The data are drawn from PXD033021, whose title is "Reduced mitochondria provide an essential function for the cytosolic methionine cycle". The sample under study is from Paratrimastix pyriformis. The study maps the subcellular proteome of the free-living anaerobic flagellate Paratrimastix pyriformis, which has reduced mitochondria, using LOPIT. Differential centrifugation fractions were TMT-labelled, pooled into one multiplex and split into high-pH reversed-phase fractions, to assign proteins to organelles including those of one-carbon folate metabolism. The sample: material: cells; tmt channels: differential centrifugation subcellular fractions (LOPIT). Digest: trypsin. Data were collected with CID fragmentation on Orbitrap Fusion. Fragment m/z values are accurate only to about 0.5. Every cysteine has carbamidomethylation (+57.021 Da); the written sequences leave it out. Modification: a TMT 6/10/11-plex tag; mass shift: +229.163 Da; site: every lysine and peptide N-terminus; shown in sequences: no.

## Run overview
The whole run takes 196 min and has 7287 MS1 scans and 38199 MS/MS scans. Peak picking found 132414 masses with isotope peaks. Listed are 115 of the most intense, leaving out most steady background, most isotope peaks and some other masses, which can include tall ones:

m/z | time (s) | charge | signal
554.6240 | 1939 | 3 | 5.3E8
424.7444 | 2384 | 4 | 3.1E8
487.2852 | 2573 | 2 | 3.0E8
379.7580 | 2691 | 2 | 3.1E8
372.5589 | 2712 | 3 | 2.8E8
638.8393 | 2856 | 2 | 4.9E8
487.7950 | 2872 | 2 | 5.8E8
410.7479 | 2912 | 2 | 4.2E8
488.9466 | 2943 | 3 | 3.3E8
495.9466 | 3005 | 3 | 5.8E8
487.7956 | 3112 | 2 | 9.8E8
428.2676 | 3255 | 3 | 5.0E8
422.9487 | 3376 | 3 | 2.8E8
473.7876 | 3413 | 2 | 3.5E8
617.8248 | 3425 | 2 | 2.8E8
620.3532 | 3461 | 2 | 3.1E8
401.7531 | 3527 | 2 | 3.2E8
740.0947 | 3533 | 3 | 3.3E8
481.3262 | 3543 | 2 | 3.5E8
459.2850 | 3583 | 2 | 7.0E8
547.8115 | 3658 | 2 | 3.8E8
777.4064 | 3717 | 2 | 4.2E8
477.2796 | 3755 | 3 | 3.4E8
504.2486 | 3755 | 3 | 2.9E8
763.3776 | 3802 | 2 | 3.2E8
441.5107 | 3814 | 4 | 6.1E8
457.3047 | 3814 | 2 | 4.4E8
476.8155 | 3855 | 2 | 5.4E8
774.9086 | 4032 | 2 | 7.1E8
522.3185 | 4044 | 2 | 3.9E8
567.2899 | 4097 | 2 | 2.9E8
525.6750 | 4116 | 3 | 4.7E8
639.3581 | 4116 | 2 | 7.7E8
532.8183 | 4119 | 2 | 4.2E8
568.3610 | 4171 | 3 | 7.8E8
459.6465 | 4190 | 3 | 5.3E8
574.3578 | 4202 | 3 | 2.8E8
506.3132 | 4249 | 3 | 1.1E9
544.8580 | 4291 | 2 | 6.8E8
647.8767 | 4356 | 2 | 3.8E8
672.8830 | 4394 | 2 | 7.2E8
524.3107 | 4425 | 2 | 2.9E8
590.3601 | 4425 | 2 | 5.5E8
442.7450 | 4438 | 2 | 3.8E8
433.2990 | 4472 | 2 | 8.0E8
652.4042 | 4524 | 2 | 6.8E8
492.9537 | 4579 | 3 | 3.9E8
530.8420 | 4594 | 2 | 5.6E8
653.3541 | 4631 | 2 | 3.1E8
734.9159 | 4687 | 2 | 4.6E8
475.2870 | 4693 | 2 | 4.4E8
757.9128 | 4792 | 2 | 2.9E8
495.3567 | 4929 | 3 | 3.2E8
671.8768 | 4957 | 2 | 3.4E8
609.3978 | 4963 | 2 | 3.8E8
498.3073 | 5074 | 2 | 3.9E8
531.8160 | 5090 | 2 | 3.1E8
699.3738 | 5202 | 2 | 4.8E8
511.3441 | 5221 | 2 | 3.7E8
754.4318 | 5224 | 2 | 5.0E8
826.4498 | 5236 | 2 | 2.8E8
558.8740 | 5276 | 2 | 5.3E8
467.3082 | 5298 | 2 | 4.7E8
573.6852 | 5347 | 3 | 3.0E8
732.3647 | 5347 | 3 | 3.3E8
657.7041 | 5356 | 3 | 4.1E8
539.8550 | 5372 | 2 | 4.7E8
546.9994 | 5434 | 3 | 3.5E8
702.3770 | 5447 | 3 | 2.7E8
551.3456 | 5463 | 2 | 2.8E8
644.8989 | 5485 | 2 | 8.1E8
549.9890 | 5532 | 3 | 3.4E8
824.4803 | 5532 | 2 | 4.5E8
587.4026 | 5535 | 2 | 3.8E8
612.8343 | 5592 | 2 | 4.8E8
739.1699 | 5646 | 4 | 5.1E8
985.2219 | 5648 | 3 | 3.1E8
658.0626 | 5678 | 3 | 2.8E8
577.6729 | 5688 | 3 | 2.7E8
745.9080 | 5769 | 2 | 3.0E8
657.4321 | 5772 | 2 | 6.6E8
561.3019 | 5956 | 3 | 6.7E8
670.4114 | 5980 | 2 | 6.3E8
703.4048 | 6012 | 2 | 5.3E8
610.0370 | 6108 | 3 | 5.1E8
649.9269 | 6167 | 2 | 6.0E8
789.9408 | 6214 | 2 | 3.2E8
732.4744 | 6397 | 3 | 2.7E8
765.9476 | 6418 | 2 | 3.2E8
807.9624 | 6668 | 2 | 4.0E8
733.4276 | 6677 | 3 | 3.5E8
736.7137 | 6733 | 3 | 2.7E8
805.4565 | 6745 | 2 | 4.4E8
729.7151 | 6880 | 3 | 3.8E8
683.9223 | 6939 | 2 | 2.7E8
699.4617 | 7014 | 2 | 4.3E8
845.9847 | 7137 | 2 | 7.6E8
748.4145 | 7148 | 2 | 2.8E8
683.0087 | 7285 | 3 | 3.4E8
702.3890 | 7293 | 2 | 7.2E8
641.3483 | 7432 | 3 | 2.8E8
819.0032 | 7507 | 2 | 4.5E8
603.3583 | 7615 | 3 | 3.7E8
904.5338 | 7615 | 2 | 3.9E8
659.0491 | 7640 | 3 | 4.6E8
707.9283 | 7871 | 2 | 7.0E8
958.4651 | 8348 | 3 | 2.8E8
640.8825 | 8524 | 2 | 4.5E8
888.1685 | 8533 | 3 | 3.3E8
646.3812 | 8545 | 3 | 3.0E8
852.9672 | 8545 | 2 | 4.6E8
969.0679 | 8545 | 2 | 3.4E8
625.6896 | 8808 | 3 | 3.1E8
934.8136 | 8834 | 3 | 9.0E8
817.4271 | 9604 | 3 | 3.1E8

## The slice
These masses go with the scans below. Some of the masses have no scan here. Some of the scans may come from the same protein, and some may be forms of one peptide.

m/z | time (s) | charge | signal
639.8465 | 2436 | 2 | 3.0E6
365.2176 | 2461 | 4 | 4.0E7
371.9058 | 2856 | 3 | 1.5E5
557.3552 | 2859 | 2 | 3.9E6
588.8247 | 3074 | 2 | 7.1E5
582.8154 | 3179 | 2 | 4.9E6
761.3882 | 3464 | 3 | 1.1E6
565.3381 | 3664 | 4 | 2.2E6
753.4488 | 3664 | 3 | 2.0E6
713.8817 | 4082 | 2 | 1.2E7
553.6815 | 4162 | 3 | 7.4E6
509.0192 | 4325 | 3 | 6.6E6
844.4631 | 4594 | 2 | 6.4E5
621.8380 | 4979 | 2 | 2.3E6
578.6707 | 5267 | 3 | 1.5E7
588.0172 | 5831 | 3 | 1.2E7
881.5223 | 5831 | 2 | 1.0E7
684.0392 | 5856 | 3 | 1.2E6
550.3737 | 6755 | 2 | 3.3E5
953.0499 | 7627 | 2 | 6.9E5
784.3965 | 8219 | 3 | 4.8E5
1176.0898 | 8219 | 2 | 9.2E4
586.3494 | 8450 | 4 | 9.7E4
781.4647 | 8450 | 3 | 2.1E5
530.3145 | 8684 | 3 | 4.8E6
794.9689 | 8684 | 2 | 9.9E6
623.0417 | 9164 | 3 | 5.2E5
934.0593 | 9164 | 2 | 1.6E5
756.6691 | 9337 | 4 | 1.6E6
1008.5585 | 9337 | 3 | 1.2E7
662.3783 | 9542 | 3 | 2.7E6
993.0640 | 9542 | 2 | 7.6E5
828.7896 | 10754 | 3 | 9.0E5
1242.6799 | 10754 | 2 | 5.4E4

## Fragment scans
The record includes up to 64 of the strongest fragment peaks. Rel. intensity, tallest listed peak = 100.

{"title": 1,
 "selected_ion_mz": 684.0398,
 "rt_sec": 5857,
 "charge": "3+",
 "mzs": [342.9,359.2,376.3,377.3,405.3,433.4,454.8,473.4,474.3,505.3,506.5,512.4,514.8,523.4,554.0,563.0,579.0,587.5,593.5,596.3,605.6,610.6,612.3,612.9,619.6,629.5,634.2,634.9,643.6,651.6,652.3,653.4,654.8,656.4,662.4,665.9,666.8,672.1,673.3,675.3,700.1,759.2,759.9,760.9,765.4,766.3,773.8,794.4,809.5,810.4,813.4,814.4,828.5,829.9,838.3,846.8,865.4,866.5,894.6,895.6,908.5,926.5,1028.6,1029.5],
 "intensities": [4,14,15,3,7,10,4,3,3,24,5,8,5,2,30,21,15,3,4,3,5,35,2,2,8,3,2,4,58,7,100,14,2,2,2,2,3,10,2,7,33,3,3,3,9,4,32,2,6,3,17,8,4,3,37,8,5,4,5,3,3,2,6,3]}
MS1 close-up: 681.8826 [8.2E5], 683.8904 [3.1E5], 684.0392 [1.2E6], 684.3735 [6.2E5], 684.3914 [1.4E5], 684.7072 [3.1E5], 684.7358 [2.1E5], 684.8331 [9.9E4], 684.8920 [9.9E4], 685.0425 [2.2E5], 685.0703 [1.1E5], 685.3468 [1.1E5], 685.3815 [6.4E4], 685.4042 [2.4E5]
Fragment assignments:
* 474.3 = y4
* 813.4 = y7 +EPL
* 926.5 = y8 +I
* 809.5 = b5
* 512.4 = b7 2+ +VD
* 505.3 = y9-H2O 2+
* 554.0 = b8-H2O 2+
* 610.6 = b9-H2O 2+
* 359.2 = y3 or b1
* 563.0 = b8 2+ or y10-H2O 2+
* 846.8 = y15 2+ or b13 2+
* 810.4 = b5 isotope
* 814.4 = y7 isotope
Call: EHTLVVDTIEPLDPSR
How sure: 99%
Protein: Prefoldin subunit 2 (PAPYR_923, A0ABQ8UT66)

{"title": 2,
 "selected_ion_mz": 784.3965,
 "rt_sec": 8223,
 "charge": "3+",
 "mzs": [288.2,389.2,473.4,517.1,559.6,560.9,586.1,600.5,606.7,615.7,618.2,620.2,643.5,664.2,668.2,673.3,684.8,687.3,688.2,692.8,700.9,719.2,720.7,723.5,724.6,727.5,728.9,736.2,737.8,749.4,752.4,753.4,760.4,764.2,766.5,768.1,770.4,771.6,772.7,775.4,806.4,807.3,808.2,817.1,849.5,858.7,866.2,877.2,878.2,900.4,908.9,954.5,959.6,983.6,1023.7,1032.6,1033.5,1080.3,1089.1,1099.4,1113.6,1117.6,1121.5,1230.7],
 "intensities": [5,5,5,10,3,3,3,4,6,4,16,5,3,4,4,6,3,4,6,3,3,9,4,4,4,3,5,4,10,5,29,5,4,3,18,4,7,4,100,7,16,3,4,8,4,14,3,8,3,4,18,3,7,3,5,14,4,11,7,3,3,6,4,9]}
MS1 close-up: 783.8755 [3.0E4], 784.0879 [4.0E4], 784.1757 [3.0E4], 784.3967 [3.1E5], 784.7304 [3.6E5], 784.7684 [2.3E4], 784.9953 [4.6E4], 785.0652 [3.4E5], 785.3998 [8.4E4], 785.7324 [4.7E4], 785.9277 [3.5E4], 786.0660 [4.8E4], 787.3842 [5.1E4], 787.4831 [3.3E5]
Fragment assignments:
* 288.2 = y2 +IR
* 389.2 = y3 +T
* 517.1 = y4 +Q
* 618.2 = y5 +T
* 719.2 = y6 +T
* 806.4 = y7 +S
* 877.2 = y8 +A
* 1121.5 = y10 +DE
* 1117.6 = b7
* 1230.7 = b8 +L
* 673.3 = b9 2+ +D
* 737.8 = b10 2+ +E
* 1032.6 = b16 2+
* 908.9 = b14-H2O 2+
* 1080.3 = b17-H2O 2+
* 807.3 = y7 isotope
* 878.2 = y8 isotope
Call: WLEDWGTLDEASTTQTIR
How sure: 99%
Protein: Uncharacterized protein (PAPYR_9021, A0ABQ8U9E3)

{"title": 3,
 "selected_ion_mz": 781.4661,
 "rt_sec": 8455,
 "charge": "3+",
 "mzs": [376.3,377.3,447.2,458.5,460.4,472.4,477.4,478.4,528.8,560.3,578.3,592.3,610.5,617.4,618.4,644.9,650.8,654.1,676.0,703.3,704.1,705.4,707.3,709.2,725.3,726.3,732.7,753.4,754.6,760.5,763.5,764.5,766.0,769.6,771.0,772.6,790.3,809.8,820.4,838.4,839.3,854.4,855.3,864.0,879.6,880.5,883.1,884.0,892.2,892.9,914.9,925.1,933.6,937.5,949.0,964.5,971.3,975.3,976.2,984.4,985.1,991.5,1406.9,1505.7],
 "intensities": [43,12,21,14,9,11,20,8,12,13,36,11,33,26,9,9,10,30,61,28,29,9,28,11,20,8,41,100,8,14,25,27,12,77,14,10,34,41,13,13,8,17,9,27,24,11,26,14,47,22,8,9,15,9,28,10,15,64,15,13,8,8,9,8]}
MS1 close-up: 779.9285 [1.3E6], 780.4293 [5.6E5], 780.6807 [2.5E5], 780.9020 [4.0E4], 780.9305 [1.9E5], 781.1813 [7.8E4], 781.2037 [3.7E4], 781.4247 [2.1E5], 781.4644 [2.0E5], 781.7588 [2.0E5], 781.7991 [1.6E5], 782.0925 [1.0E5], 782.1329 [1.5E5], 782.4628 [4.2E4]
Fragment assignments:
* 376.3 = y1 +K
* 447.2 = y2 +A
* 560.3 = y3 +L
* 617.4 = y4 +G
* 764.5 = y5 +F
* 879.6 = y6 +D
* 472.4 = b4 2+
* 528.8 = b5 2+ +I
* 610.5 = b6 2+ +Y
* 676.0 = b7 2+ +M
* 732.7 = b8 2+ +I
* 790.3 = b9 2+ +D
* 892.2 = b11 2+ +FG
* 949.0 = b12 2+ +L
* 984.4 = b13 2+ +A
* 883.1 = b11-H2O 2+
* 975.3 = b13-H2O 2+
* 377.3 = y1 isotope
* 618.4 = y4 isotope
* 880.5 = y6 isotope
Call: KENIIYMIDFGLAK
How sure: 99%
Protein: non-specific serine/threonine protein kinase (PAPYR_9415, A0ABQ8U8H0)

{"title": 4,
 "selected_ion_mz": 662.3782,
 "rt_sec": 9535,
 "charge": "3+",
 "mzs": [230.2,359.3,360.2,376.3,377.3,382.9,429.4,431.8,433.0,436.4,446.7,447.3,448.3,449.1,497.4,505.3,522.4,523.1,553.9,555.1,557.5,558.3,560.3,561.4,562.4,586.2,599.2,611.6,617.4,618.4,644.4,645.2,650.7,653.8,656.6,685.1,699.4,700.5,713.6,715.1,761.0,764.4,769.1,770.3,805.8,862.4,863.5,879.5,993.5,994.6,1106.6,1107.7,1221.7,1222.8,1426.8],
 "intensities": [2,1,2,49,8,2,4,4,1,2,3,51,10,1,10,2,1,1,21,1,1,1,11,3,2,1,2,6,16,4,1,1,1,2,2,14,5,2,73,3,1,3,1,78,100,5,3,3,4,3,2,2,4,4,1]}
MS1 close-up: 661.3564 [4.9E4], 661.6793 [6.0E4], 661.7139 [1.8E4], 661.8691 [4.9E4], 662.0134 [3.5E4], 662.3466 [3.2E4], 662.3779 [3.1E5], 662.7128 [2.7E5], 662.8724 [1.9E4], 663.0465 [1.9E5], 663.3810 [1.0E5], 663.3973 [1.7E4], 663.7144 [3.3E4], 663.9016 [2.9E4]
Against scan 3, the neutral mass is about 357.26 Da lighter. Shared peaks include scan 3's y1, y2, y3, y4, y5 and y6. Moved by the same mass, divided by the ion's charge: that scan's b8 2+ to 553.9 (b7 2+ here), b11 2+ to 713.6 (b10 2+ here), b12 2+ to 770.3 (b11 2+ here), b13 2+ to 805.8 (b12 2+ here).
Fragment assignments:
* 376.3 = y1 +K
* 447.3 = y2 +A
* 560.3 = y3 +L
* 617.4 = y4 +G
* 764.4 = y5 +F
* 879.5 = y6 +D
* 699.4 = b4
* 862.4 = b5 +Y
* 993.5 = b6 +M
* 1106.6 = b7 +I
* 553.9 = b7 2+
* 1221.7 = b8 +D
* 685.1 = b9 2+ +F
* 713.6 = b10 2+ +G
* 770.3 = b11 2+ +L
* 805.8 = b12 2+ +A
* 429.4 = y2-H2O
* 656.6 = precursor-H2O 3+
* 377.3 = y1 isotope
* 448.3 = y2 isotope
* 561.4 = y3 isotope
* 618.4 = y4 isotope
* 700.5 = b4 isotope
* 863.5 = b5 isotope
* 994.6 = b6 isotope
* 1107.7 = b7 isotope
* 1222.8 = b8 isotope
Call: ENIIYMIDFGLAK
How sure: 99%
Protein: non-specific serine/threonine protein kinase (PAPYR_9415, A0ABQ8U8H0)

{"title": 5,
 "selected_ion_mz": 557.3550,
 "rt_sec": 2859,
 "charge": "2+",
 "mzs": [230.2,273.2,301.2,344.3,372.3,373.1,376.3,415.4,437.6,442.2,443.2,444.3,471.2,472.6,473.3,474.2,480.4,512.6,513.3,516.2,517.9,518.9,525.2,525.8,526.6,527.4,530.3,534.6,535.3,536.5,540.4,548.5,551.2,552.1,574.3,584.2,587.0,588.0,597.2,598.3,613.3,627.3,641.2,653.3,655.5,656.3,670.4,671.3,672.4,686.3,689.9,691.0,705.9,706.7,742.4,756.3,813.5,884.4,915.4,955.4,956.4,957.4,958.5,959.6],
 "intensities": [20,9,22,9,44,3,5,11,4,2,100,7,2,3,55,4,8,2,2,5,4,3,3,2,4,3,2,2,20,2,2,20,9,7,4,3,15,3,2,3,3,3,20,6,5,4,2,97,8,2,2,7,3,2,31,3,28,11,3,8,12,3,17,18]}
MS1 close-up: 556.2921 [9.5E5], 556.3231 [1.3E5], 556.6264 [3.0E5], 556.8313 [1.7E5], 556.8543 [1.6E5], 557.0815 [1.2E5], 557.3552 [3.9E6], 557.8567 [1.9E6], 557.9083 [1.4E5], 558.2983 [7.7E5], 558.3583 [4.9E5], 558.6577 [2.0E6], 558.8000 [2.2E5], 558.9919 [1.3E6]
Fragment assignments:
* 376.3 = y1 +K
* 473.3 = y2 +P
* 574.3 = y3 +T
* 671.3 = y4 +P
* 742.4 = y5 +A
* 813.5 = y6 +A
* 301.2 = b1 +A
* 372.3 = b2 +A
* 443.2 = b3 +A
* 540.4 = b4 +P
* 641.2 = b5 +T
* 653.3 = y4-H2O
* 273.2 = a1
* 344.3 = a2
* 415.4 = a3
* 548.5 = precursor-H2O 2+
* 373.1 = b2 isotope
* 444.3 = b3 isotope
* 474.2 = y2 isotope
* 672.4 = y4 isotope
Call: AAAPTPK
How sure: 99%
Protein: Ribosomal protein L1 (PAPYR_10299, A0ABQ8UA40)

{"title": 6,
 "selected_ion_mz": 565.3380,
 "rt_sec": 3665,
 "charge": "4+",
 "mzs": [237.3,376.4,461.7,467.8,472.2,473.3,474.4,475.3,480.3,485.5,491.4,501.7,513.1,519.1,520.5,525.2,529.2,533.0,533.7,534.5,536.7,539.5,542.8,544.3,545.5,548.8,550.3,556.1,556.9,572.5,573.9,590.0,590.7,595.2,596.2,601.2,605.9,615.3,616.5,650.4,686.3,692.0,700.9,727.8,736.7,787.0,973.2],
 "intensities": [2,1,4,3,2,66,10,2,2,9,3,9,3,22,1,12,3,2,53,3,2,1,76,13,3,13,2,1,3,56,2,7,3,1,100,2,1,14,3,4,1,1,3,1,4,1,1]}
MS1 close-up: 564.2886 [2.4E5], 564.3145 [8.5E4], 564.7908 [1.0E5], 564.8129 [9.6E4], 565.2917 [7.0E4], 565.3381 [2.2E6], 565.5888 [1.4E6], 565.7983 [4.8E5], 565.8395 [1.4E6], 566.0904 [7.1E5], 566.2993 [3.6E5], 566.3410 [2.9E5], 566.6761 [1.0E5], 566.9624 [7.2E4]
Fragment assignments:
* 473.3 = y2 +PK
* 544.3 = y3 +A
* 615.3 = y4 +A
* 700.9 = b10 2+
* 736.7 = b11 2+ +A
* 474.4 = y2 isotope
* 545.5 = y3 isotope
* 616.5 = y4 isotope
Call: KETAAPATATATAAAPK
How sure: 99%
Protein: Ribosomal protein L1 (PAPYR_10299, A0ABQ8UA40)

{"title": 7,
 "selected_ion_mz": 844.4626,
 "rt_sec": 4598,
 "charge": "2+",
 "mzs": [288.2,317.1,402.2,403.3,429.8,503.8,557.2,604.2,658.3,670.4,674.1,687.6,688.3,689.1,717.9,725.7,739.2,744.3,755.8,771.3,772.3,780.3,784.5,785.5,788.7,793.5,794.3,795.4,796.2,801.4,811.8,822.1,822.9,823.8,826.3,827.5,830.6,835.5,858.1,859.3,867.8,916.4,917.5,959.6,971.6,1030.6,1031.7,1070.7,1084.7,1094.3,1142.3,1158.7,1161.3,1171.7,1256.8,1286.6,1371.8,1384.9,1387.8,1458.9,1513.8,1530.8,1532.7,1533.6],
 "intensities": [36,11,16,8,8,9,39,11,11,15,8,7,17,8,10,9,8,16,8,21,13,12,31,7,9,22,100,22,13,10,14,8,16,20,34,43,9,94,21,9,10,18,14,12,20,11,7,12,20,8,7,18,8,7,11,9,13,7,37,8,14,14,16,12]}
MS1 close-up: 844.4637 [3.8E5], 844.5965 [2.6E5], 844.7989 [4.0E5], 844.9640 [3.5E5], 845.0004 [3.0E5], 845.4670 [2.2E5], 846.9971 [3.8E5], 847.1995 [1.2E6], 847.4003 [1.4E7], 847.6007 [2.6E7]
Fragment assignments:
* 317.1 = y3 +AAR
* 604.2 = y6 +SAE
* 830.6 = y8 +LL
* 959.6 = y9 +E
* 1030.6 = y10 +A
* 1158.7 = y11 +Q
* 1286.6 = y12 +Q
* 1387.8 = y13 +T
* 402.2 = b2 +AT
* 658.3 = b4 +QQ
* 971.6 = b7 +AEL
* 1084.7 = b8 +L
* 1171.7 = b9 +S
* 1371.8 = b11 +AE
* 1513.8 = b13 +AA
* 835.5 = precursor-H2O 2+
* 1031.7 = y10 isotope
Call: ATQQAELLSAEAAR
How sure: 99%
Protein: Dual adapter for phosphotyrosine and 3-phosphotyrosine and 3-phosphoinositide (PAPYR_9614, A0ABQ8UAL9)

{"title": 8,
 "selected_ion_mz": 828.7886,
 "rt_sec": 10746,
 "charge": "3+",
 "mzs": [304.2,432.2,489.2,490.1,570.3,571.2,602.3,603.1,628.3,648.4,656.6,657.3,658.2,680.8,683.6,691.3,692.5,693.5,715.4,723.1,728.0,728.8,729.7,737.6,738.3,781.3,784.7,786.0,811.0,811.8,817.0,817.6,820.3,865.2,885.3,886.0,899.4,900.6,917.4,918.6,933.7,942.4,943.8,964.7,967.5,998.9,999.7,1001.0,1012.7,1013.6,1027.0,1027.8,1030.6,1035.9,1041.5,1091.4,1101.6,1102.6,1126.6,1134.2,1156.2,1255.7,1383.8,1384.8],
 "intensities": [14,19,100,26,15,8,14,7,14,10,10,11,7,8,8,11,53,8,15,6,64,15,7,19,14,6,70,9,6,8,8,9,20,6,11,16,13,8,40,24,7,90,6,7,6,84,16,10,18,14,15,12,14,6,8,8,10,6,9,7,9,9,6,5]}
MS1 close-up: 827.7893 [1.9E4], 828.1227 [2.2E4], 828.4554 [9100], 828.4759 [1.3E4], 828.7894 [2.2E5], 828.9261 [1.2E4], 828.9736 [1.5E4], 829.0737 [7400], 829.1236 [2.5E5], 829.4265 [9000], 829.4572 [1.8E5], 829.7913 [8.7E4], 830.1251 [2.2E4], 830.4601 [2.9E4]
Fragment assignments:
* 304.2 = y2 +ER
* 432.2 = y3 +Q
* 489.2 = y4 +G
* 602.3 = y5 +L
* 715.4 = y6 +L
* 917.4 = y8 +SD
* 1030.6 = y9 +L
* 1101.6 = y10 +A
* 570.3 = b3 +QLV
* 1012.7 = b7
* 1126.6 = b8 +N
* 1255.7 = b9 +E
* 1383.8 = b11 +GA
* 692.5 = b11 2+
* 728.0 = b12 2+ +A
* 784.7 = b13 2+ +L
* 942.4 = b16 2+ +SDL
* 998.9 = b17 2+ +L
* 1027.0 = b18 2+ +G
* 1091.4 = b19 2+ +Q
* 657.3 = b4 or b10 2+
* 899.4 = b6 or y8-H2O
* 490.1 = y4 isotope
* 918.6 = y8 isotope
* 1013.6 = b7 isotope
* 1102.6 = y10 isotope
* 1384.8 = b11 isotope
Call: QLVSEIINEGAALSDLLGQER
How sure: 99%
Protein: Clusterin-associated protein 1 (PAPYR_6152, A0ABQ8UN78)

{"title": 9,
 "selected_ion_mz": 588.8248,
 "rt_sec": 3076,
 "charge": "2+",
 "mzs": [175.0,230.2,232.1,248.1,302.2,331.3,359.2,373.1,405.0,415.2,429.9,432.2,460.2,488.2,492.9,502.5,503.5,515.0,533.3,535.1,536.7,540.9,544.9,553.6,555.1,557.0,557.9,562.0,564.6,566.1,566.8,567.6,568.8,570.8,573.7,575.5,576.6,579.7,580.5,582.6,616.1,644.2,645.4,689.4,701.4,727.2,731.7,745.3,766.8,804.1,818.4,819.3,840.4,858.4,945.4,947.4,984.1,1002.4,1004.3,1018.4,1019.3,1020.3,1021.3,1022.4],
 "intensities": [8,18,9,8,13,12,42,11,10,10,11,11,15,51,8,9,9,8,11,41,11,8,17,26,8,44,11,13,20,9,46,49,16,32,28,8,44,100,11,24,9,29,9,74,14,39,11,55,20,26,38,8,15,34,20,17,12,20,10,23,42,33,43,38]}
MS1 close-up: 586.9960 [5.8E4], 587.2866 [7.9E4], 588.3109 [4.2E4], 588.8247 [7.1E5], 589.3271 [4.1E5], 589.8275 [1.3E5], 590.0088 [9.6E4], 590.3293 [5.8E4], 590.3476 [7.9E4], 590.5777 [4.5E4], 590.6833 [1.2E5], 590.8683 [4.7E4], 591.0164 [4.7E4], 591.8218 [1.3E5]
Fragment assignments:
* 175.0 = y1 +R
* 232.1 = y2 +G
* 432.2 = y4 +IS
* 533.3 = y5 +T
* 689.4 = y7 +GV
* 818.4 = y8 +E
* 359.2 = b1 +E
* 488.2 = b2 +E
* 644.2 = b4 +GV
* 745.3 = b5 +T
* 858.4 = b6 +I
* 945.4 = b7 +S
* 1002.4 = b8 +G
* 415.2 = y4-NH3
* 840.4 = b6-H2O
* 460.2 = a2
* 579.7 = precursor-H2O 2+
* 645.4 = b4 isotope
* 819.3 = y8 isotope
Call: EEGVTISGR
How sure: 99%
Protein: Poly-U-binding factor 60kDa (PAPYR_2449, A0ABQ8UUH5)

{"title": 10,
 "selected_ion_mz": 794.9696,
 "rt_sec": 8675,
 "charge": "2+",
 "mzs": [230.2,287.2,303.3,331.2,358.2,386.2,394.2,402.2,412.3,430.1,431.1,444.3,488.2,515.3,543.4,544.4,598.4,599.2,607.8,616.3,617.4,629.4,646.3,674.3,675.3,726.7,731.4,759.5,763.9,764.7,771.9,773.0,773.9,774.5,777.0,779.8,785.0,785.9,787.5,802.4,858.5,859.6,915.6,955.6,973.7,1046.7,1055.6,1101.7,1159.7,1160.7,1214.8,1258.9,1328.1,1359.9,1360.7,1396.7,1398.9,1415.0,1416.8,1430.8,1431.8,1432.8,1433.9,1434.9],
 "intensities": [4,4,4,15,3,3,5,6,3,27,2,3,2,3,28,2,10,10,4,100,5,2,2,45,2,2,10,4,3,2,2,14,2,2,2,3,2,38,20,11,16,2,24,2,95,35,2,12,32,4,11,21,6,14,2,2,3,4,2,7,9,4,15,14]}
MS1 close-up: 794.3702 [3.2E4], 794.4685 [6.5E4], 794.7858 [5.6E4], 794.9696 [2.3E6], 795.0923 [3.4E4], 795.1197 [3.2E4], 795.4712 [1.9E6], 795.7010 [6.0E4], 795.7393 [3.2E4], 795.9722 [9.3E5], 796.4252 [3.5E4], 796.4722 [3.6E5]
Fragment assignments:
* 488.2 = y4
* 616.3 = y5 +Q
* 731.4 = y6 +D
* 802.4 = y7 +A
* 915.6 = y8 +L
* 1046.7 = y9 +M
* 1159.7 = y10 +L
* 1258.9 = y11 +V
* 331.2 = b1 +T
* 430.1 = b2 +V
* 543.4 = b3 +L
* 674.3 = b4 +M
* 787.5 = b5 +L
* 858.5 = b6 +A
* 973.7 = b7 +D
* 1101.7 = b8 +Q
* 1214.8 = b9 +L
* 1415.0 = b11 +IS
* 358.2 = y3-NH3
* 598.4 = y5-H2O
* 412.3 = b2-H2O
* 955.6 = b7-H2O
* 1396.7 = b11-H2O
* 303.3 = a1
* 402.2 = a2
* 759.5 = a5
* 785.9 = precursor-H2O 2+
* 431.1 = b2 isotope
* 544.4 = b3 isotope
* 617.4 = y5 isotope
* 675.3 = b4 isotope
* 859.6 = b6 isotope
* 1160.7 = y10 isotope
Call: TVLMLADQLISR
How sure: 99%
Protein: non-specific serine/threonine protein kinase (PAPYR_9415, A0ABQ8U8H0)

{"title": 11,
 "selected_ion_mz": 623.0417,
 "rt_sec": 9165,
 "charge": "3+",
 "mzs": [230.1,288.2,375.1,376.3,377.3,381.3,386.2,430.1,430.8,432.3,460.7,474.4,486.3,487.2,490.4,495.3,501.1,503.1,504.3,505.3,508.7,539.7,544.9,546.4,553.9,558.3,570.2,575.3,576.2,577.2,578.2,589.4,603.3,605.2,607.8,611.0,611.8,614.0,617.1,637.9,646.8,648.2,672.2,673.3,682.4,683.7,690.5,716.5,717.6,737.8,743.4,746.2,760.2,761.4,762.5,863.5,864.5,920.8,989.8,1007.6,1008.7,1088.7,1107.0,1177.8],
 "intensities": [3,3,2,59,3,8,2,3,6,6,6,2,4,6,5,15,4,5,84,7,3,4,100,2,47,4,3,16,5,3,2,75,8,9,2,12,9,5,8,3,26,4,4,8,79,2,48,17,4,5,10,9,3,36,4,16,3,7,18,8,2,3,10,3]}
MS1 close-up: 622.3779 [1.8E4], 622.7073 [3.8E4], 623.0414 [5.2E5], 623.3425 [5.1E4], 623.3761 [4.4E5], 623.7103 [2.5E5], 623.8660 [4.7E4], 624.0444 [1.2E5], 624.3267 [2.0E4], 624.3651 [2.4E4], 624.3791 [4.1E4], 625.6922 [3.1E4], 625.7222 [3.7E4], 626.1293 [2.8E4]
Fragment assignments:
* 376.3 = y1 +K
* 504.3 = y2 +Q
* 575.3 = y3 +A
* 288.2 = y3 2+
* 690.5 = y4 +D
* 761.4 = y5 +A
* 381.3 = y5 2+
* 430.8 = y6 2+ +V
* 474.4 = y7 2+ +S
* 490.4 = b2 +IF
* 603.3 = b3 +I
* 716.5 = b4 +L
* 863.5 = b5 +F
* 1007.6 = b7 +GS
* 553.9 = b8 2+ +V
* 1177.8 = b9 +A
* 589.4 = b9 2+
* 646.8 = b10 2+ +D
* 682.4 = b11 2+ +A
* 746.2 = b12 2+ +Q
* 486.3 = y2-H2O
* 558.3 = y3-NH3
* 743.4 = y5-H2O
* 495.3 = b7-H2O 2+
* 544.9 = b8-H2O 2+
* 617.1 = precursor-H2O 3+
* 377.3 = y1 isotope
* 505.3 = y2 isotope
* 717.6 = b4 isotope
* 762.5 = y5 isotope
* 864.5 = b5 isotope
* 1008.7 = b7 isotope
Call: IFILFGSVADAQK
How sure: 99%
Protein: Poly-U-binding factor 60kDa (PAPYR_2449, A0ABQ8UUH5)

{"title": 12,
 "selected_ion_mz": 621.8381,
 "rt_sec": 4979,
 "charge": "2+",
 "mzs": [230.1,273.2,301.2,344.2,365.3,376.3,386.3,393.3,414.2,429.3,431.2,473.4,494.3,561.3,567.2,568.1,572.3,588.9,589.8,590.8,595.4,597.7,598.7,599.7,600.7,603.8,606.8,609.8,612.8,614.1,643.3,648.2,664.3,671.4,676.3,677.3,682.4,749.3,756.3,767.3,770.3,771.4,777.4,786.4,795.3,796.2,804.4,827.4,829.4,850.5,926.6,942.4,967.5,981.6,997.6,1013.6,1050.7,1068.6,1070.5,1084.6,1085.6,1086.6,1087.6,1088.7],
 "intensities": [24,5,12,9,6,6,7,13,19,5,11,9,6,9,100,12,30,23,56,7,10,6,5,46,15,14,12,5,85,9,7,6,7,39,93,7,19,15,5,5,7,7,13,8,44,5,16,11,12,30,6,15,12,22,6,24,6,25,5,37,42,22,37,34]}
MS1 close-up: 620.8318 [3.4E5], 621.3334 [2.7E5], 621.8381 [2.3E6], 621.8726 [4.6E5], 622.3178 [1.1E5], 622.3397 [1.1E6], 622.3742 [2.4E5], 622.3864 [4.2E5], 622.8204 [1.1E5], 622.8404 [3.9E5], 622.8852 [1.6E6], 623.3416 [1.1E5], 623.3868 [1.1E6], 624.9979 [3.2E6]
Fragment assignments:
* 567.2 = y5
* 682.4 = y6 +D
* 829.4 = y7 +F
* 942.4 = y8 +I
* 301.2 = b1 +A
* 414.2 = b2 +I
* 561.3 = b3 +F
* 676.3 = b4 +D
* 804.4 = b6 +GA
* 967.5 = b7 +Y
* 1068.6 = b8 +T
* 664.3 = y6-H2O
* 786.4 = b6-H2O
* 273.2 = a1
* 386.3 = a2
* 648.2 = a4
* 612.8 = precursor-H2O 2+
* 568.1 = y5 isotope
* 677.3 = b4 isotope
Call: AIFDGAYTR
How sure: 99%
Protein: Ubiquitin-like domain-containing protein (PAPYR_11846, A0ABQ8U5N2)

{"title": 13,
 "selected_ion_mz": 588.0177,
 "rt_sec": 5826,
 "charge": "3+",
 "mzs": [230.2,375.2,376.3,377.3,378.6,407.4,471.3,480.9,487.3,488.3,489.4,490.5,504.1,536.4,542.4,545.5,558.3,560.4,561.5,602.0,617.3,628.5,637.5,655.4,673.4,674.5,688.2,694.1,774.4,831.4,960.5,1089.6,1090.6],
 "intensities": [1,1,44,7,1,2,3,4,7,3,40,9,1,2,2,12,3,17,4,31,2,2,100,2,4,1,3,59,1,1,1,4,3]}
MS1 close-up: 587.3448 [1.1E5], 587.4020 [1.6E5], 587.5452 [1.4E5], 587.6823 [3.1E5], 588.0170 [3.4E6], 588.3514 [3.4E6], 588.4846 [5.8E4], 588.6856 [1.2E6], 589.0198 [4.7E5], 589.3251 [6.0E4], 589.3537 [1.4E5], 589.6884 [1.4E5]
Fragment assignments:
* 376.3 = y1 +K
* 489.4 = y2 +I
* 560.4 = y3 +A
* 487.3 = b3 +GTV
* 673.4 = b5 +VS
* 774.4 = b6 +T
* 831.4 = b7 +G
* 960.5 = b8 +E
* 480.9 = b8 2+
* 602.0 = b10 2+ +EL
* 637.5 = b11 2+ +A
* 694.1 = b12 2+ +I
* 471.3 = y2-H2O
* 628.5 = b11-H2O 2+
* 558.3 = a4
* 545.5 = y8 2+ or b9 2+
* 377.3 = y1 isotope
* 488.3 = b3 isotope
* 490.5 = y2 isotope
* 561.5 = y3 isotope
* 674.5 = b5 isotope
Call: GTVVSTGEELAIK
How sure: 99%
Protein: non-specific serine/threonine protein kinase (PAPYR_9415, A0ABQ8U8H0)

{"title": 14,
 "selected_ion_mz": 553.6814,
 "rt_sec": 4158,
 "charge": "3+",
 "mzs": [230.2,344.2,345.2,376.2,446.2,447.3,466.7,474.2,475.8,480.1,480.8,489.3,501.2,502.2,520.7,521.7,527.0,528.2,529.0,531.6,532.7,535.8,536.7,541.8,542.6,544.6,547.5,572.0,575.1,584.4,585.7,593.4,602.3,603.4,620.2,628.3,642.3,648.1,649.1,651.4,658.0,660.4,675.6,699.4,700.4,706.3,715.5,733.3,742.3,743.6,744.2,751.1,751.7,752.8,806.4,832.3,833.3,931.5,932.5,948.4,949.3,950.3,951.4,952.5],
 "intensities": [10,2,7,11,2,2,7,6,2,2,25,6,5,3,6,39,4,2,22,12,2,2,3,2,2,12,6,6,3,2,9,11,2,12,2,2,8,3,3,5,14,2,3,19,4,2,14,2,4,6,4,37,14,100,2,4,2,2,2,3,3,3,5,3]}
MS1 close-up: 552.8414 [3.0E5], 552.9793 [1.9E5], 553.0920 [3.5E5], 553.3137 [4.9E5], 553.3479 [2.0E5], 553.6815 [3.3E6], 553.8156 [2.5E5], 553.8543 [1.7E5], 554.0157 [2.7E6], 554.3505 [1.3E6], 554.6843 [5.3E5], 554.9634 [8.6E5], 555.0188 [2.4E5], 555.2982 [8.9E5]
Fragment assignments:
* 376.2 = y1 +K
* 489.3 = y2 +I
* 699.4 = y4 +PL
* 529.0 = y5 2+ +K
* 593.4 = y6 2+ +E
* 658.0 = y7 2+ +E
* 345.2 = b1 +D
* 474.2 = b2 +E
* 480.8 = b4 2+ +EK
* 585.7 = b6 2+ +PL
* 642.3 = b7 2+ +I
* 700.4 = y4 isotope
Call: DEEKPLIK
How sure: 99%
Protein: Ribosomal protein L1 (PAPYR_10299, A0ABQ8UA40)

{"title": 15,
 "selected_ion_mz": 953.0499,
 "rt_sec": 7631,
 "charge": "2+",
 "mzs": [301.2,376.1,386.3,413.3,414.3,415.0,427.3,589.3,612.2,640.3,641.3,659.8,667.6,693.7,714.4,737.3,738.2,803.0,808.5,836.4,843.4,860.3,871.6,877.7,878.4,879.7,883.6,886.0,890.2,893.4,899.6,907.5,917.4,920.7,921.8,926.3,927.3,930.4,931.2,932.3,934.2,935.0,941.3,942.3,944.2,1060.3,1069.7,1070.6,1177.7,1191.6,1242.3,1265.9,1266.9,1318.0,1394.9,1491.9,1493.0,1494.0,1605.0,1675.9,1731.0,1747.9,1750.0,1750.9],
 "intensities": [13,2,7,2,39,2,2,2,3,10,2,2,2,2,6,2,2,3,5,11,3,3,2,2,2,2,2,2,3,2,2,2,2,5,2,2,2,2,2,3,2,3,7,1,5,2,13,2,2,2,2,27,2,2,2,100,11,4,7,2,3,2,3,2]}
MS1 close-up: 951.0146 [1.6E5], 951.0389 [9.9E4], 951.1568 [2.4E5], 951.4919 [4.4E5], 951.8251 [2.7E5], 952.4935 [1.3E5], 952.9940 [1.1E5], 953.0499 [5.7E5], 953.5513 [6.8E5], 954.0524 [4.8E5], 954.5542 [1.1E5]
Fragment assignments:
* 714.4 = y6
* 843.4 = y7 +E
* 1069.7 = y9 +PE
* 1265.9 = y11 +PV
* 1394.9 = y12 +E
* 1491.9 = y13 +P
* 1605.0 = y14 +I
* 803.0 = y14 2+
* 301.2 = b1 +A
* 414.3 = b2 +I
* 640.3 = b4 +PE
* 836.4 = b6 +PV
* 1191.6 = b9 +PEE
* 1731.0 = b14
* 386.3 = a2
* 612.2 = a4
* 808.5 = a6
* 944.2 = precursor-H2O 2+
* 641.3 = b4 isotope
* 1070.6 = y9 isotope
* 1266.9 = y11 isotope
* 1493.0 = y13 isotope
Call: AIPEPVPEEALLIER
How sure: 99%
Protein: Ribosomal protein L1 (PAPYR_10299, A0ABQ8UA40)

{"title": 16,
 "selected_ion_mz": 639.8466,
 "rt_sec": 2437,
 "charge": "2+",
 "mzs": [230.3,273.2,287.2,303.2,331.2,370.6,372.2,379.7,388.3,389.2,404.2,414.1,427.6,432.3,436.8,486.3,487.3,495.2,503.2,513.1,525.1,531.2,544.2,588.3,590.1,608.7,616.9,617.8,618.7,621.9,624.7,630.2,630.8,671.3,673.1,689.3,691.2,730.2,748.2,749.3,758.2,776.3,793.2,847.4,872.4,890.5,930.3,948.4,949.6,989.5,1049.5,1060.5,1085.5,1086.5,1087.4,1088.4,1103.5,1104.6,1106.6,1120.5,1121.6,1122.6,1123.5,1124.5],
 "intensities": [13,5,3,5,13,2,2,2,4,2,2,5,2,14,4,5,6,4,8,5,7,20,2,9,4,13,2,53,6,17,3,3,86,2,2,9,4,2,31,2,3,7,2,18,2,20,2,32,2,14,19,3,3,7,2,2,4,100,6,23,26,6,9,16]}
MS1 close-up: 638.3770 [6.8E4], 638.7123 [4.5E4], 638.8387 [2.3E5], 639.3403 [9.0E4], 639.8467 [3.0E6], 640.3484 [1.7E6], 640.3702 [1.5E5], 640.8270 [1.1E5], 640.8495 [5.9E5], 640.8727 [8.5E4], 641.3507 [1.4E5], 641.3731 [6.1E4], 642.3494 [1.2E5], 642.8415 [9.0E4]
Fragment assignments:
* 389.2 = y3 +VDR
* 590.1 = y5 +SN
* 691.2 = y6 +T
* 748.2 = y7 +G
* 847.4 = y8 +V
* 948.4 = y9 +T
* 331.2 = b1 +T
* 432.3 = b2 +T
* 531.2 = b3 +V
* 588.3 = b4 +G
* 689.3 = b5 +T
* 776.3 = b6 +S
* 890.5 = b7 +N
* 989.5 = b8 +V
* 1104.6 = b9 +D
* 273.2 = y2-NH3
* 372.2 = y3-NH3
* 486.3 = y4-NH3
* 730.2 = y7-H2O
* 930.3 = y9-H2O
* 671.3 = b5-H2O
* 872.4 = b7-H2O
* 1086.5 = b9-H2O
* 303.2 = a1
* 404.2 = a2
* 630.8 = precursor-H2O 2+
* 749.3 = y7 isotope
* 949.6 = y9 isotope
Call: TTVGTSNVDR
How sure: 99%
Protein: Uncharacterized protein (PAPYR_8306, A0ABQ8UAZ4)

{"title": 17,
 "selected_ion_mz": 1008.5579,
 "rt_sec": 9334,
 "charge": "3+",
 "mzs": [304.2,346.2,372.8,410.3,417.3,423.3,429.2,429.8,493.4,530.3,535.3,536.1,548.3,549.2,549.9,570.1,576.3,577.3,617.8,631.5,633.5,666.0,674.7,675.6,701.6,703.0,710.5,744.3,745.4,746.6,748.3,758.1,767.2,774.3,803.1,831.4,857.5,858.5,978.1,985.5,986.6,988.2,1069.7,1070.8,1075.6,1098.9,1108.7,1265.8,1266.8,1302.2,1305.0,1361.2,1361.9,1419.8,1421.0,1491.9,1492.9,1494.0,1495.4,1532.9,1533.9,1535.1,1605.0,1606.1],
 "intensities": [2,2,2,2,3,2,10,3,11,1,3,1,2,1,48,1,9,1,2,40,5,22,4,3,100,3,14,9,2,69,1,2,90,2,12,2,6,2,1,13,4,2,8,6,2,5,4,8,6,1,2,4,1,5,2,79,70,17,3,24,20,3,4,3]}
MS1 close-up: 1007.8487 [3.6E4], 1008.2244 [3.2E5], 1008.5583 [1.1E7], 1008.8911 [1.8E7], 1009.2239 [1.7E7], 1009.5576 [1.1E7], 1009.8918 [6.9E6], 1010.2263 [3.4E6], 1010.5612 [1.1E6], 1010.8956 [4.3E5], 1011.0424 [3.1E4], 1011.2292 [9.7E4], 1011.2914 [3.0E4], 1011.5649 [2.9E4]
Compared with scan 15, this peptide measures about 1118.57 Da heavier. The peaks in common include that scan's y9, y11, y13, y14 and y14 2+. Shifted by that mass: scan 15's b1 to 1419.8 (b12 here), b2 to 1532.9 (b13 here).
Fragment assignments:
* 304.2 = y2 +ER
* 417.3 = y3 +I
* 1069.7 = y9
* 535.3 = y9 2+
* 1265.8 = y11 +PV
* 633.5 = y11 2+
* 1491.9 = y13 +PE
* 746.6 = y13 2+
* 1605.0 = y14 +I
* 803.1 = y14 2+
* 576.3 = b4
* 744.3 = b6 +PA
* 857.5 = b7 +L
* 429.2 = b7 2+
* 985.5 = b8 +Q
* 493.4 = b8 2+
* 1098.9 = b9 +I
* 549.9 = b9 2+
* 631.5 = b10 2+ +Y
* 1419.8 = b12 +SA
* 710.5 = b12 2+
* 1532.9 = b13 +I
* 767.2 = b13 2+
* 548.3 = a4
* 577.3 = b4 isotope
* 745.4 = b6 isotope
* 858.5 = b7 isotope
* 986.6 = b8 isotope
* 1070.8 = y9 isotope
* 1266.8 = y11 isotope
* 1421.0 = b12 isotope
* 1492.9 = y13 isotope
* 1533.9 = b13 isotope
* 1606.1 = y14 isotope
Call: GSTTPALQIYSAIPEPVPEEALLIER
How sure: 90%
Protein: Ribosomal protein L1 (PAPYR_10299, A0ABQ8UA40)

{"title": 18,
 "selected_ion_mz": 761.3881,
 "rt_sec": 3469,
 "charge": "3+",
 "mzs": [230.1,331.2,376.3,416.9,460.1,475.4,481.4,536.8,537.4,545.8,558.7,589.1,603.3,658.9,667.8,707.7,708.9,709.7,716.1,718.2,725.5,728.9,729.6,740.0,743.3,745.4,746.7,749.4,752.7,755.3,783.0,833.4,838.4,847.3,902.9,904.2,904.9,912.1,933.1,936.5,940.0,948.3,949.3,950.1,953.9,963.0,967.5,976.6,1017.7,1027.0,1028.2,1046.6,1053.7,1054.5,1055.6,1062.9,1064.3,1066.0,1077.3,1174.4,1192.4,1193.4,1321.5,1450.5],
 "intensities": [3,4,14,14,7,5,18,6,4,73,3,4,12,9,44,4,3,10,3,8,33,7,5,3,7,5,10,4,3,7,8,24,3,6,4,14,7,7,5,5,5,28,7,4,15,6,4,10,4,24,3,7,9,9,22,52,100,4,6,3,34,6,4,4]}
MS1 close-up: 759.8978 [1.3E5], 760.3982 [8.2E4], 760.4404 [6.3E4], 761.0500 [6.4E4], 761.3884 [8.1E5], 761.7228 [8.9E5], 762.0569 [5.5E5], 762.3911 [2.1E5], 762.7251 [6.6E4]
Fragment assignments:
* 376.3 = y1 +K
* 475.4 = y2 +V
* 416.9 = y3 2+ +K
* 481.4 = y4 2+ +E
* 545.8 = y5 2+ +E
* 603.3 = y6 2+ +D
* 667.8 = y7 2+ +E
* 725.5 = y8 2+ +D
* 783.0 = y9 2+ +D
* 847.3 = y10 2+ +E
* 912.1 = y11 2+ +E
* 976.6 = y12 2+ +E
* 331.2 = b1 +T
* 460.1 = b2 +E
* 589.1 = b3 +E
* 718.2 = b4 +E
* 833.4 = b5 +D
* 948.3 = b6 +D
* 1077.3 = b7 +E
* 1192.4 = b8 +D
* 1321.5 = b9 +E
* 1450.5 = b10 +E
* 904.2 = b11 2+ +K
* 953.9 = b12 2+ +V
* 658.9 = y7-H2O 2+
* 1174.4 = b8-H2O
* 949.3 = b6 isotope
* 1193.4 = b8 isotope
Call: TEEEDDEDEEKVK
How sure: 99%
Protein: Ribosomal protein L1 (PAPYR_10299, A0ABQ8UA40)

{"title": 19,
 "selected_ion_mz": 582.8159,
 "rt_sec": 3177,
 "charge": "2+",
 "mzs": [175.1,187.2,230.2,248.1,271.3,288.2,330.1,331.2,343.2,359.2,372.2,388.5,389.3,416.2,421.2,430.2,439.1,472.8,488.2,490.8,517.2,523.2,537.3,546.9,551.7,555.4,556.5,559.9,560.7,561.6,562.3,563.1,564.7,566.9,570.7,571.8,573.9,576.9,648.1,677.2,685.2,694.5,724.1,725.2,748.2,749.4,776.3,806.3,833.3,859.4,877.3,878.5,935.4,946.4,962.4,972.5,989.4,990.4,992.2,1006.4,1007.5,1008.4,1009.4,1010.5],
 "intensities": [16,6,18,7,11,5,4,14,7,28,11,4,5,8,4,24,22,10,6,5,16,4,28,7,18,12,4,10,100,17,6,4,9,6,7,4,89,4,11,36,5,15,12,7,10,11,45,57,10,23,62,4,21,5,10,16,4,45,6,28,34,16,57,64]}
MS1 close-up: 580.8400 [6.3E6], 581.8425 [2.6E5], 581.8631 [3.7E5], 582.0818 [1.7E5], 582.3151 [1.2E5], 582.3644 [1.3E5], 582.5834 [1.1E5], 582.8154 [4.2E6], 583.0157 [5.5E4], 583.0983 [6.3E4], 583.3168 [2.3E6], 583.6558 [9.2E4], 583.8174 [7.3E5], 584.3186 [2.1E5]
Fragment assignments:
* 175.1 = y1 +R
* 288.2 = y2 +L
* 389.3 = y3 +T
* 488.2 = y4 +V
* 648.1 = y5 +C
* 749.4 = y6 +T
* 806.3 = y7 +G
* 359.2 = b1 +E
* 416.2 = b2 +G
* 517.2 = b3 +T
* 677.2 = b4 +C
* 776.3 = b5 +V
* 877.3 = b6 +T
* 990.4 = b7 +L
* 372.2 = y3-NH3
* 859.4 = b6-H2O
* 972.5 = b7-H2O
* 331.2 = a1
* 962.4 = a7
* 573.9 = precursor-H2O 2+
* 878.5 = b6 isotope
Call: EGTCVTLR
How sure: 99%
Protein: Ribosomal protein L1 (PAPYR_10299, A0ABQ8UA40)

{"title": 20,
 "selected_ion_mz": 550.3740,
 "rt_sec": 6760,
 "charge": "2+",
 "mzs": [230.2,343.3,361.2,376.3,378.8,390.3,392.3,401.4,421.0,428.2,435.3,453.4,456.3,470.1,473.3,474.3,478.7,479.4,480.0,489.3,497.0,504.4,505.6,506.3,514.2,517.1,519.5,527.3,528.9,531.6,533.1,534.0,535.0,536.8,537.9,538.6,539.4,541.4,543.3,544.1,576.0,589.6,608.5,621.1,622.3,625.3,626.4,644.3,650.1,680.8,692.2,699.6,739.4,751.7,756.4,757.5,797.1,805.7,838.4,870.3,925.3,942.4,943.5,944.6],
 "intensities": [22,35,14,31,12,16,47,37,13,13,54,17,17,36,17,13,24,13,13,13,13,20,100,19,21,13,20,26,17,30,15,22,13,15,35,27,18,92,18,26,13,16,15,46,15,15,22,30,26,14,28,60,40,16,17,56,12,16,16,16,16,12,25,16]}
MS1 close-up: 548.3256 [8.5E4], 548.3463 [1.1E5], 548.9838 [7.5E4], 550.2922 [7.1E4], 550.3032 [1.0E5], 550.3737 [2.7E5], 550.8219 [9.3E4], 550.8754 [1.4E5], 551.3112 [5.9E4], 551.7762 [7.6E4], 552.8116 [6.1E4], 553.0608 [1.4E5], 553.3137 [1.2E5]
Fragment assignments:
* 361.2 = y3 +VSR
* 644.3 = y6 +AVI
* 757.5 = y7 +L
* 343.3 = b1 +I
* 456.3 = b2 +L
* 527.3 = b3 +A
* 626.4 = b4 +V
* 739.4 = b5 +I
* 428.2 = a2
* 541.4 = precursor-H2O 2+
Call: ILAVIVSR
How sure: 99%
Protein: Histone-lysine N-methyltransferase ATXR2 (PAPYR_6843, A0ABQ8UEB8)

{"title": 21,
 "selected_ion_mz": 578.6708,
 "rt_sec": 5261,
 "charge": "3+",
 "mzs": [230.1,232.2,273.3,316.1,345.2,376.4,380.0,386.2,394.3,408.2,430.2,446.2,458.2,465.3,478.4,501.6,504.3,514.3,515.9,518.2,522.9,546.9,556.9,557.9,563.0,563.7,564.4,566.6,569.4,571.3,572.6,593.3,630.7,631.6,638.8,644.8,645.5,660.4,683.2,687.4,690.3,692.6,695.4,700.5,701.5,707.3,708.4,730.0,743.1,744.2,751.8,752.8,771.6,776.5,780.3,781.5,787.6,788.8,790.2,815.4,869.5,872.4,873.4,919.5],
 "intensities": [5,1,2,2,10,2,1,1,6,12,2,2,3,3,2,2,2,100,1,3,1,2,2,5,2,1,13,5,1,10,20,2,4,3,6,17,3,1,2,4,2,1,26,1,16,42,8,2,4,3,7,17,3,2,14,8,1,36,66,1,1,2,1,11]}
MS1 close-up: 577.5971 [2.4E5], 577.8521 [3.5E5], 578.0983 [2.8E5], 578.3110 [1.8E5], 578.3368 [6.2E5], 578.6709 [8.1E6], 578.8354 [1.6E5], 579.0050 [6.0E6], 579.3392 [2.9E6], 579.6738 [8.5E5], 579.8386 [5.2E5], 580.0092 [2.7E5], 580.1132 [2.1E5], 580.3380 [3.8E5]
Fragment assignments:
* 446.2 = y4
* 593.3 = y5 +F
* 707.3 = y6 +N
* 919.5 = y8 +PD
* 638.8 = y9 2+ +K
* 695.4 = y10 2+ +I
* 345.2 = b1 +D
* 408.2 = b3 2+ +IK
* 514.3 = b5 2+ +PD
* 571.3 = b6 2+ +N
* 644.8 = b7 2+ +F
* 701.5 = b8 2+ +L
* 780.3 = b10 2+ +TG
* 690.3 = y6-NH3
* 430.2 = a2
* 572.6 = precursor-H2O 3+
* 708.4 = y6 isotope
Call: DIKPDNFLTGR
How sure: 99%
Protein: non-specific serine/threonine protein kinase (PAPYR_9415, A0ABQ8U8H0)

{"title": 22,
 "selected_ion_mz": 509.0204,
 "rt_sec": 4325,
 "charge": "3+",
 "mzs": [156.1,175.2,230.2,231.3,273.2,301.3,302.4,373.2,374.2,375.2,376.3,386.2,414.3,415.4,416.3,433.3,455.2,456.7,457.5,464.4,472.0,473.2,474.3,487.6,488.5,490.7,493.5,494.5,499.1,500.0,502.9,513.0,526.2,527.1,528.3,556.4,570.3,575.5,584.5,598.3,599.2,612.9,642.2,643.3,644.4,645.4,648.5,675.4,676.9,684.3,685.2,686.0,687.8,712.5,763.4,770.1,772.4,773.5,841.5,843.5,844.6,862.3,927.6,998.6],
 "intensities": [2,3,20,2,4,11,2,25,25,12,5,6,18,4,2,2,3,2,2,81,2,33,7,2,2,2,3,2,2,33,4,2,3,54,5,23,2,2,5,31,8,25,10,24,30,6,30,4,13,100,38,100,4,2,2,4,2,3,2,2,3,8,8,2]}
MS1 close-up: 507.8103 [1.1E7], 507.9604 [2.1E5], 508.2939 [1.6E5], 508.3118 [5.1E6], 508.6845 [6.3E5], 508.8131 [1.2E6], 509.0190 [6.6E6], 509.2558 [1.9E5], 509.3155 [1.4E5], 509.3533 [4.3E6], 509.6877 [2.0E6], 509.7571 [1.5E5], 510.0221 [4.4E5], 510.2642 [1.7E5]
Fragment assignments:
* 473.2 = y2 +PK
* 927.6 = y4 +PK
* 464.4 = y4 2+
* 998.6 = y5 +A
* 500.0 = y5 2+
* 556.4 = y6 2+ +L
* 612.9 = y7 2+ +L
* 301.3 = b1 +A
* 414.3 = b2 +L
* 598.3 = b4 +LA
* 527.1 = b6 2+ +PK
* 273.2 = a1
* 386.2 = a2
* 415.4 = b2 isotope
* 474.3 = y2 isotope
* 599.2 = b4 isotope
Call: ALLAPKPK
How sure: 99%
Protein: Ribosomal protein L1 (PAPYR_10299, A0ABQ8UA40)

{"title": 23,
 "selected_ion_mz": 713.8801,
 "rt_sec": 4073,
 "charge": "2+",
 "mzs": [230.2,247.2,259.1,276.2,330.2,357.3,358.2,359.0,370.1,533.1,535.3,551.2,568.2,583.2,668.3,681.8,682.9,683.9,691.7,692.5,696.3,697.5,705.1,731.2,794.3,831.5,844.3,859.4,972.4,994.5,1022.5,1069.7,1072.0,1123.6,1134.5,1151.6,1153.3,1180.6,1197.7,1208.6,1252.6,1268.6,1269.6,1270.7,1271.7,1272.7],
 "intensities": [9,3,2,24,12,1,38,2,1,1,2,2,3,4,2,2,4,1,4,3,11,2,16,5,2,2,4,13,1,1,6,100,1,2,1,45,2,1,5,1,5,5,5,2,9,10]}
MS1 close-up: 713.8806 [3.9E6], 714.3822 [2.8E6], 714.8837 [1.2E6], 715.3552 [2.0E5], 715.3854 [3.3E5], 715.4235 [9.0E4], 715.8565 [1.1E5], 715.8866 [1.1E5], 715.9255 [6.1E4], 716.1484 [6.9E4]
Fragment assignments:
* 276.2 = y2 +TR
* 568.2 = y4 +YE
* 731.2 = y5 +Y
* 844.3 = y6 +L
* 1069.7 = y8 +PQ
* 358.2 = b1 +Q
* 583.2 = b3 +PQ
* 696.3 = b4 +L
* 859.4 = b5 +Y
* 1022.5 = b6 +Y
* 1151.6 = b7 +E
* 1252.6 = b8 +T
* 259.1 = y2-NH3
* 551.2 = y4-NH3
* 1134.5 = b7-NH3
* 330.2 = a1
* 1123.6 = a7
* 705.1 = precursor-H2O 2+
* 697.5 = b4 isotope
Call: QPQLYYETR
How sure: 99%
Protein: non-specific serine/threonine protein kinase (PAPYR_9415, A0ABQ8U8H0)

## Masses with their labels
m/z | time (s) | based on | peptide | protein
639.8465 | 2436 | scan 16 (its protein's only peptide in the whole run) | TTVGTSNVDR | Uncharacterized protein (A0ABQ8UAZ4) (rests on one peptide)
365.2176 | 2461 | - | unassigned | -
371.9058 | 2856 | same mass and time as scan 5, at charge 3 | AAAPTPK | Ribosomal protein L1 (A0ABQ8UA40)
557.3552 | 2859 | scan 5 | AAAPTPK | Ribosomal protein L1 (A0ABQ8UA40)
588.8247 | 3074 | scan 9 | EEGVTISGR | Poly-U-binding factor 60kDa (A0ABQ8UUH5)
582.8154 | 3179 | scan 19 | EGTCVTLR | Ribosomal protein L1 (A0ABQ8UA40)
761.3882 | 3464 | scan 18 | TEEEDDEDEEKVK | Ribosomal protein L1 (A0ABQ8UA40)
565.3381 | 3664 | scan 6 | KETAAPATATATAAAPK | Ribosomal protein L1 (A0ABQ8UA40)
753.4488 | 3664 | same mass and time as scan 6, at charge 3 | KETAAPATATATAAAPK | Ribosomal protein L1 (A0ABQ8UA40)
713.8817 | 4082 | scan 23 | QPQLYYETR | non-specific serine/threonine protein kinase (A0ABQ8U8H0)
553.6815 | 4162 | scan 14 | DEEKPLIK | Ribosomal protein L1 (A0ABQ8UA40)
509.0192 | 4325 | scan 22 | ALLAPKPK | Ribosomal protein L1 (A0ABQ8UA40)
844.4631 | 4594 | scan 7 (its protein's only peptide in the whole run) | ATQQAELLSAEAAR | Dual adapter for phosphotyrosine and 3-phosphotyrosine and 3-phosphoinositide (A0ABQ8UAL9) (rests on one peptide)
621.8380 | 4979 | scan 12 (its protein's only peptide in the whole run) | AIFDGAYTR | Ubiquitin-like domain-containing protein (A0ABQ8U5N2) (rests on one peptide)
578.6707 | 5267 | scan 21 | DIKPDNFLTGR | non-specific serine/threonine protein kinase (A0ABQ8U8H0)
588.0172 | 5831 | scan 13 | GTVVSTGEELAIK | non-specific serine/threonine protein kinase (A0ABQ8U8H0)
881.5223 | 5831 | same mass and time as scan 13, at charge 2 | GTVVSTGEELAIK | non-specific serine/threonine protein kinase (A0ABQ8U8H0)
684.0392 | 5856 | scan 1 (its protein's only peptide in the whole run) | EHTLVVDTIEPLDPSR | Prefoldin subunit 2 (A0ABQ8UT66) (rests on one peptide)
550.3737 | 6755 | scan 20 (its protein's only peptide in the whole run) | ILAVIVSR | Histone-lysine N-methyltransferase ATXR2 (A0ABQ8UEB8) (rests on one peptide)
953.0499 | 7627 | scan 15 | AIPEPVPEEALLIER | Ribosomal protein L1 (A0ABQ8UA40)
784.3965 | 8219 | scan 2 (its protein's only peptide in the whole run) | WLEDWGTLDEASTTQTIR | Uncharacterized protein (A0ABQ8U9E3) (rests on one peptide)
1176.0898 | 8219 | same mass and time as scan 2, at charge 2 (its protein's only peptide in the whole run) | WLEDWGTLDEASTTQTIR | Uncharacterized protein (A0ABQ8U9E3) (rests on one peptide)
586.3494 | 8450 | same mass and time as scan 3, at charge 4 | KENIIYMIDFGLAK | non-specific serine/threonine protein kinase (A0ABQ8U8H0)
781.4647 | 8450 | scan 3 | KENIIYMIDFGLAK | non-specific serine/threonine protein kinase (A0ABQ8U8H0)
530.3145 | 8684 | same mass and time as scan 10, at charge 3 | TVLMLADQLISR | non-specific serine/threonine protein kinase (A0ABQ8U8H0)
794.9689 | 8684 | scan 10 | TVLMLADQLISR | non-specific serine/threonine protein kinase (A0ABQ8U8H0)
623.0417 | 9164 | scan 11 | IFILFGSVADAQK | Poly-U-binding factor 60kDa (A0ABQ8UUH5)
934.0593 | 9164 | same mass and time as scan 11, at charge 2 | IFILFGSVADAQK | Poly-U-binding factor 60kDa (A0ABQ8UUH5)
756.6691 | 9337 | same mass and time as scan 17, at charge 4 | GSTTPALQIYSAIPEPVPEEALLIER | Ribosomal protein L1 (A0ABQ8UA40)
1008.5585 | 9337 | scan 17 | GSTTPALQIYSAIPEPVPEEALLIER | Ribosomal protein L1 (A0ABQ8UA40)
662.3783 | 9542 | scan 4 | ENIIYMIDFGLAK | non-specific serine/threonine protein kinase (A0ABQ8U8H0)
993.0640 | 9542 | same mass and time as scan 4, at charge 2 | ENIIYMIDFGLAK | non-specific serine/threonine protein kinase (A0ABQ8U8H0)
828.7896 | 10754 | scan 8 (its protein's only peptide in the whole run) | QLVSEIINEGAALSDLLGQER | Clusterin-associated protein 1 (A0ABQ8UN78) (rests on one peptide)
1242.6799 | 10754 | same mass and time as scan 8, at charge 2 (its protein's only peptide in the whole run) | QLVSEIINEGAALSDLLGQER | Clusterin-associated protein 1 (A0ABQ8UN78) (rests on one peptide)

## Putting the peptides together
- Scans 3, 4, 10, 13, 21 and 23: 6 peptides of non-specific serine/threonine protein kinase (PAPYR_9415, A0ABQ8U8H0). These scans cover residues 73-85, 93-101, 151-162, 175-185 and 188-201 of its 498 residues.
- Scans 5, 6, 14, 15, 17, 18, 19 and 22: 8 peptides of Ribosomal protein L1 (PAPYR_10299, A0ABQ8UA40). These scans cover residues 71-78, 194-201, 254-287, 328-344, 354-366 and 452-458 of its 531 residues.
- Scans 9 and 11: 2 peptides of Poly-U-binding factor 60kDa (PAPYR_2449, A0ABQ8UUH5). These scans cover residues 438-446 and 515-527 of its 559 residues.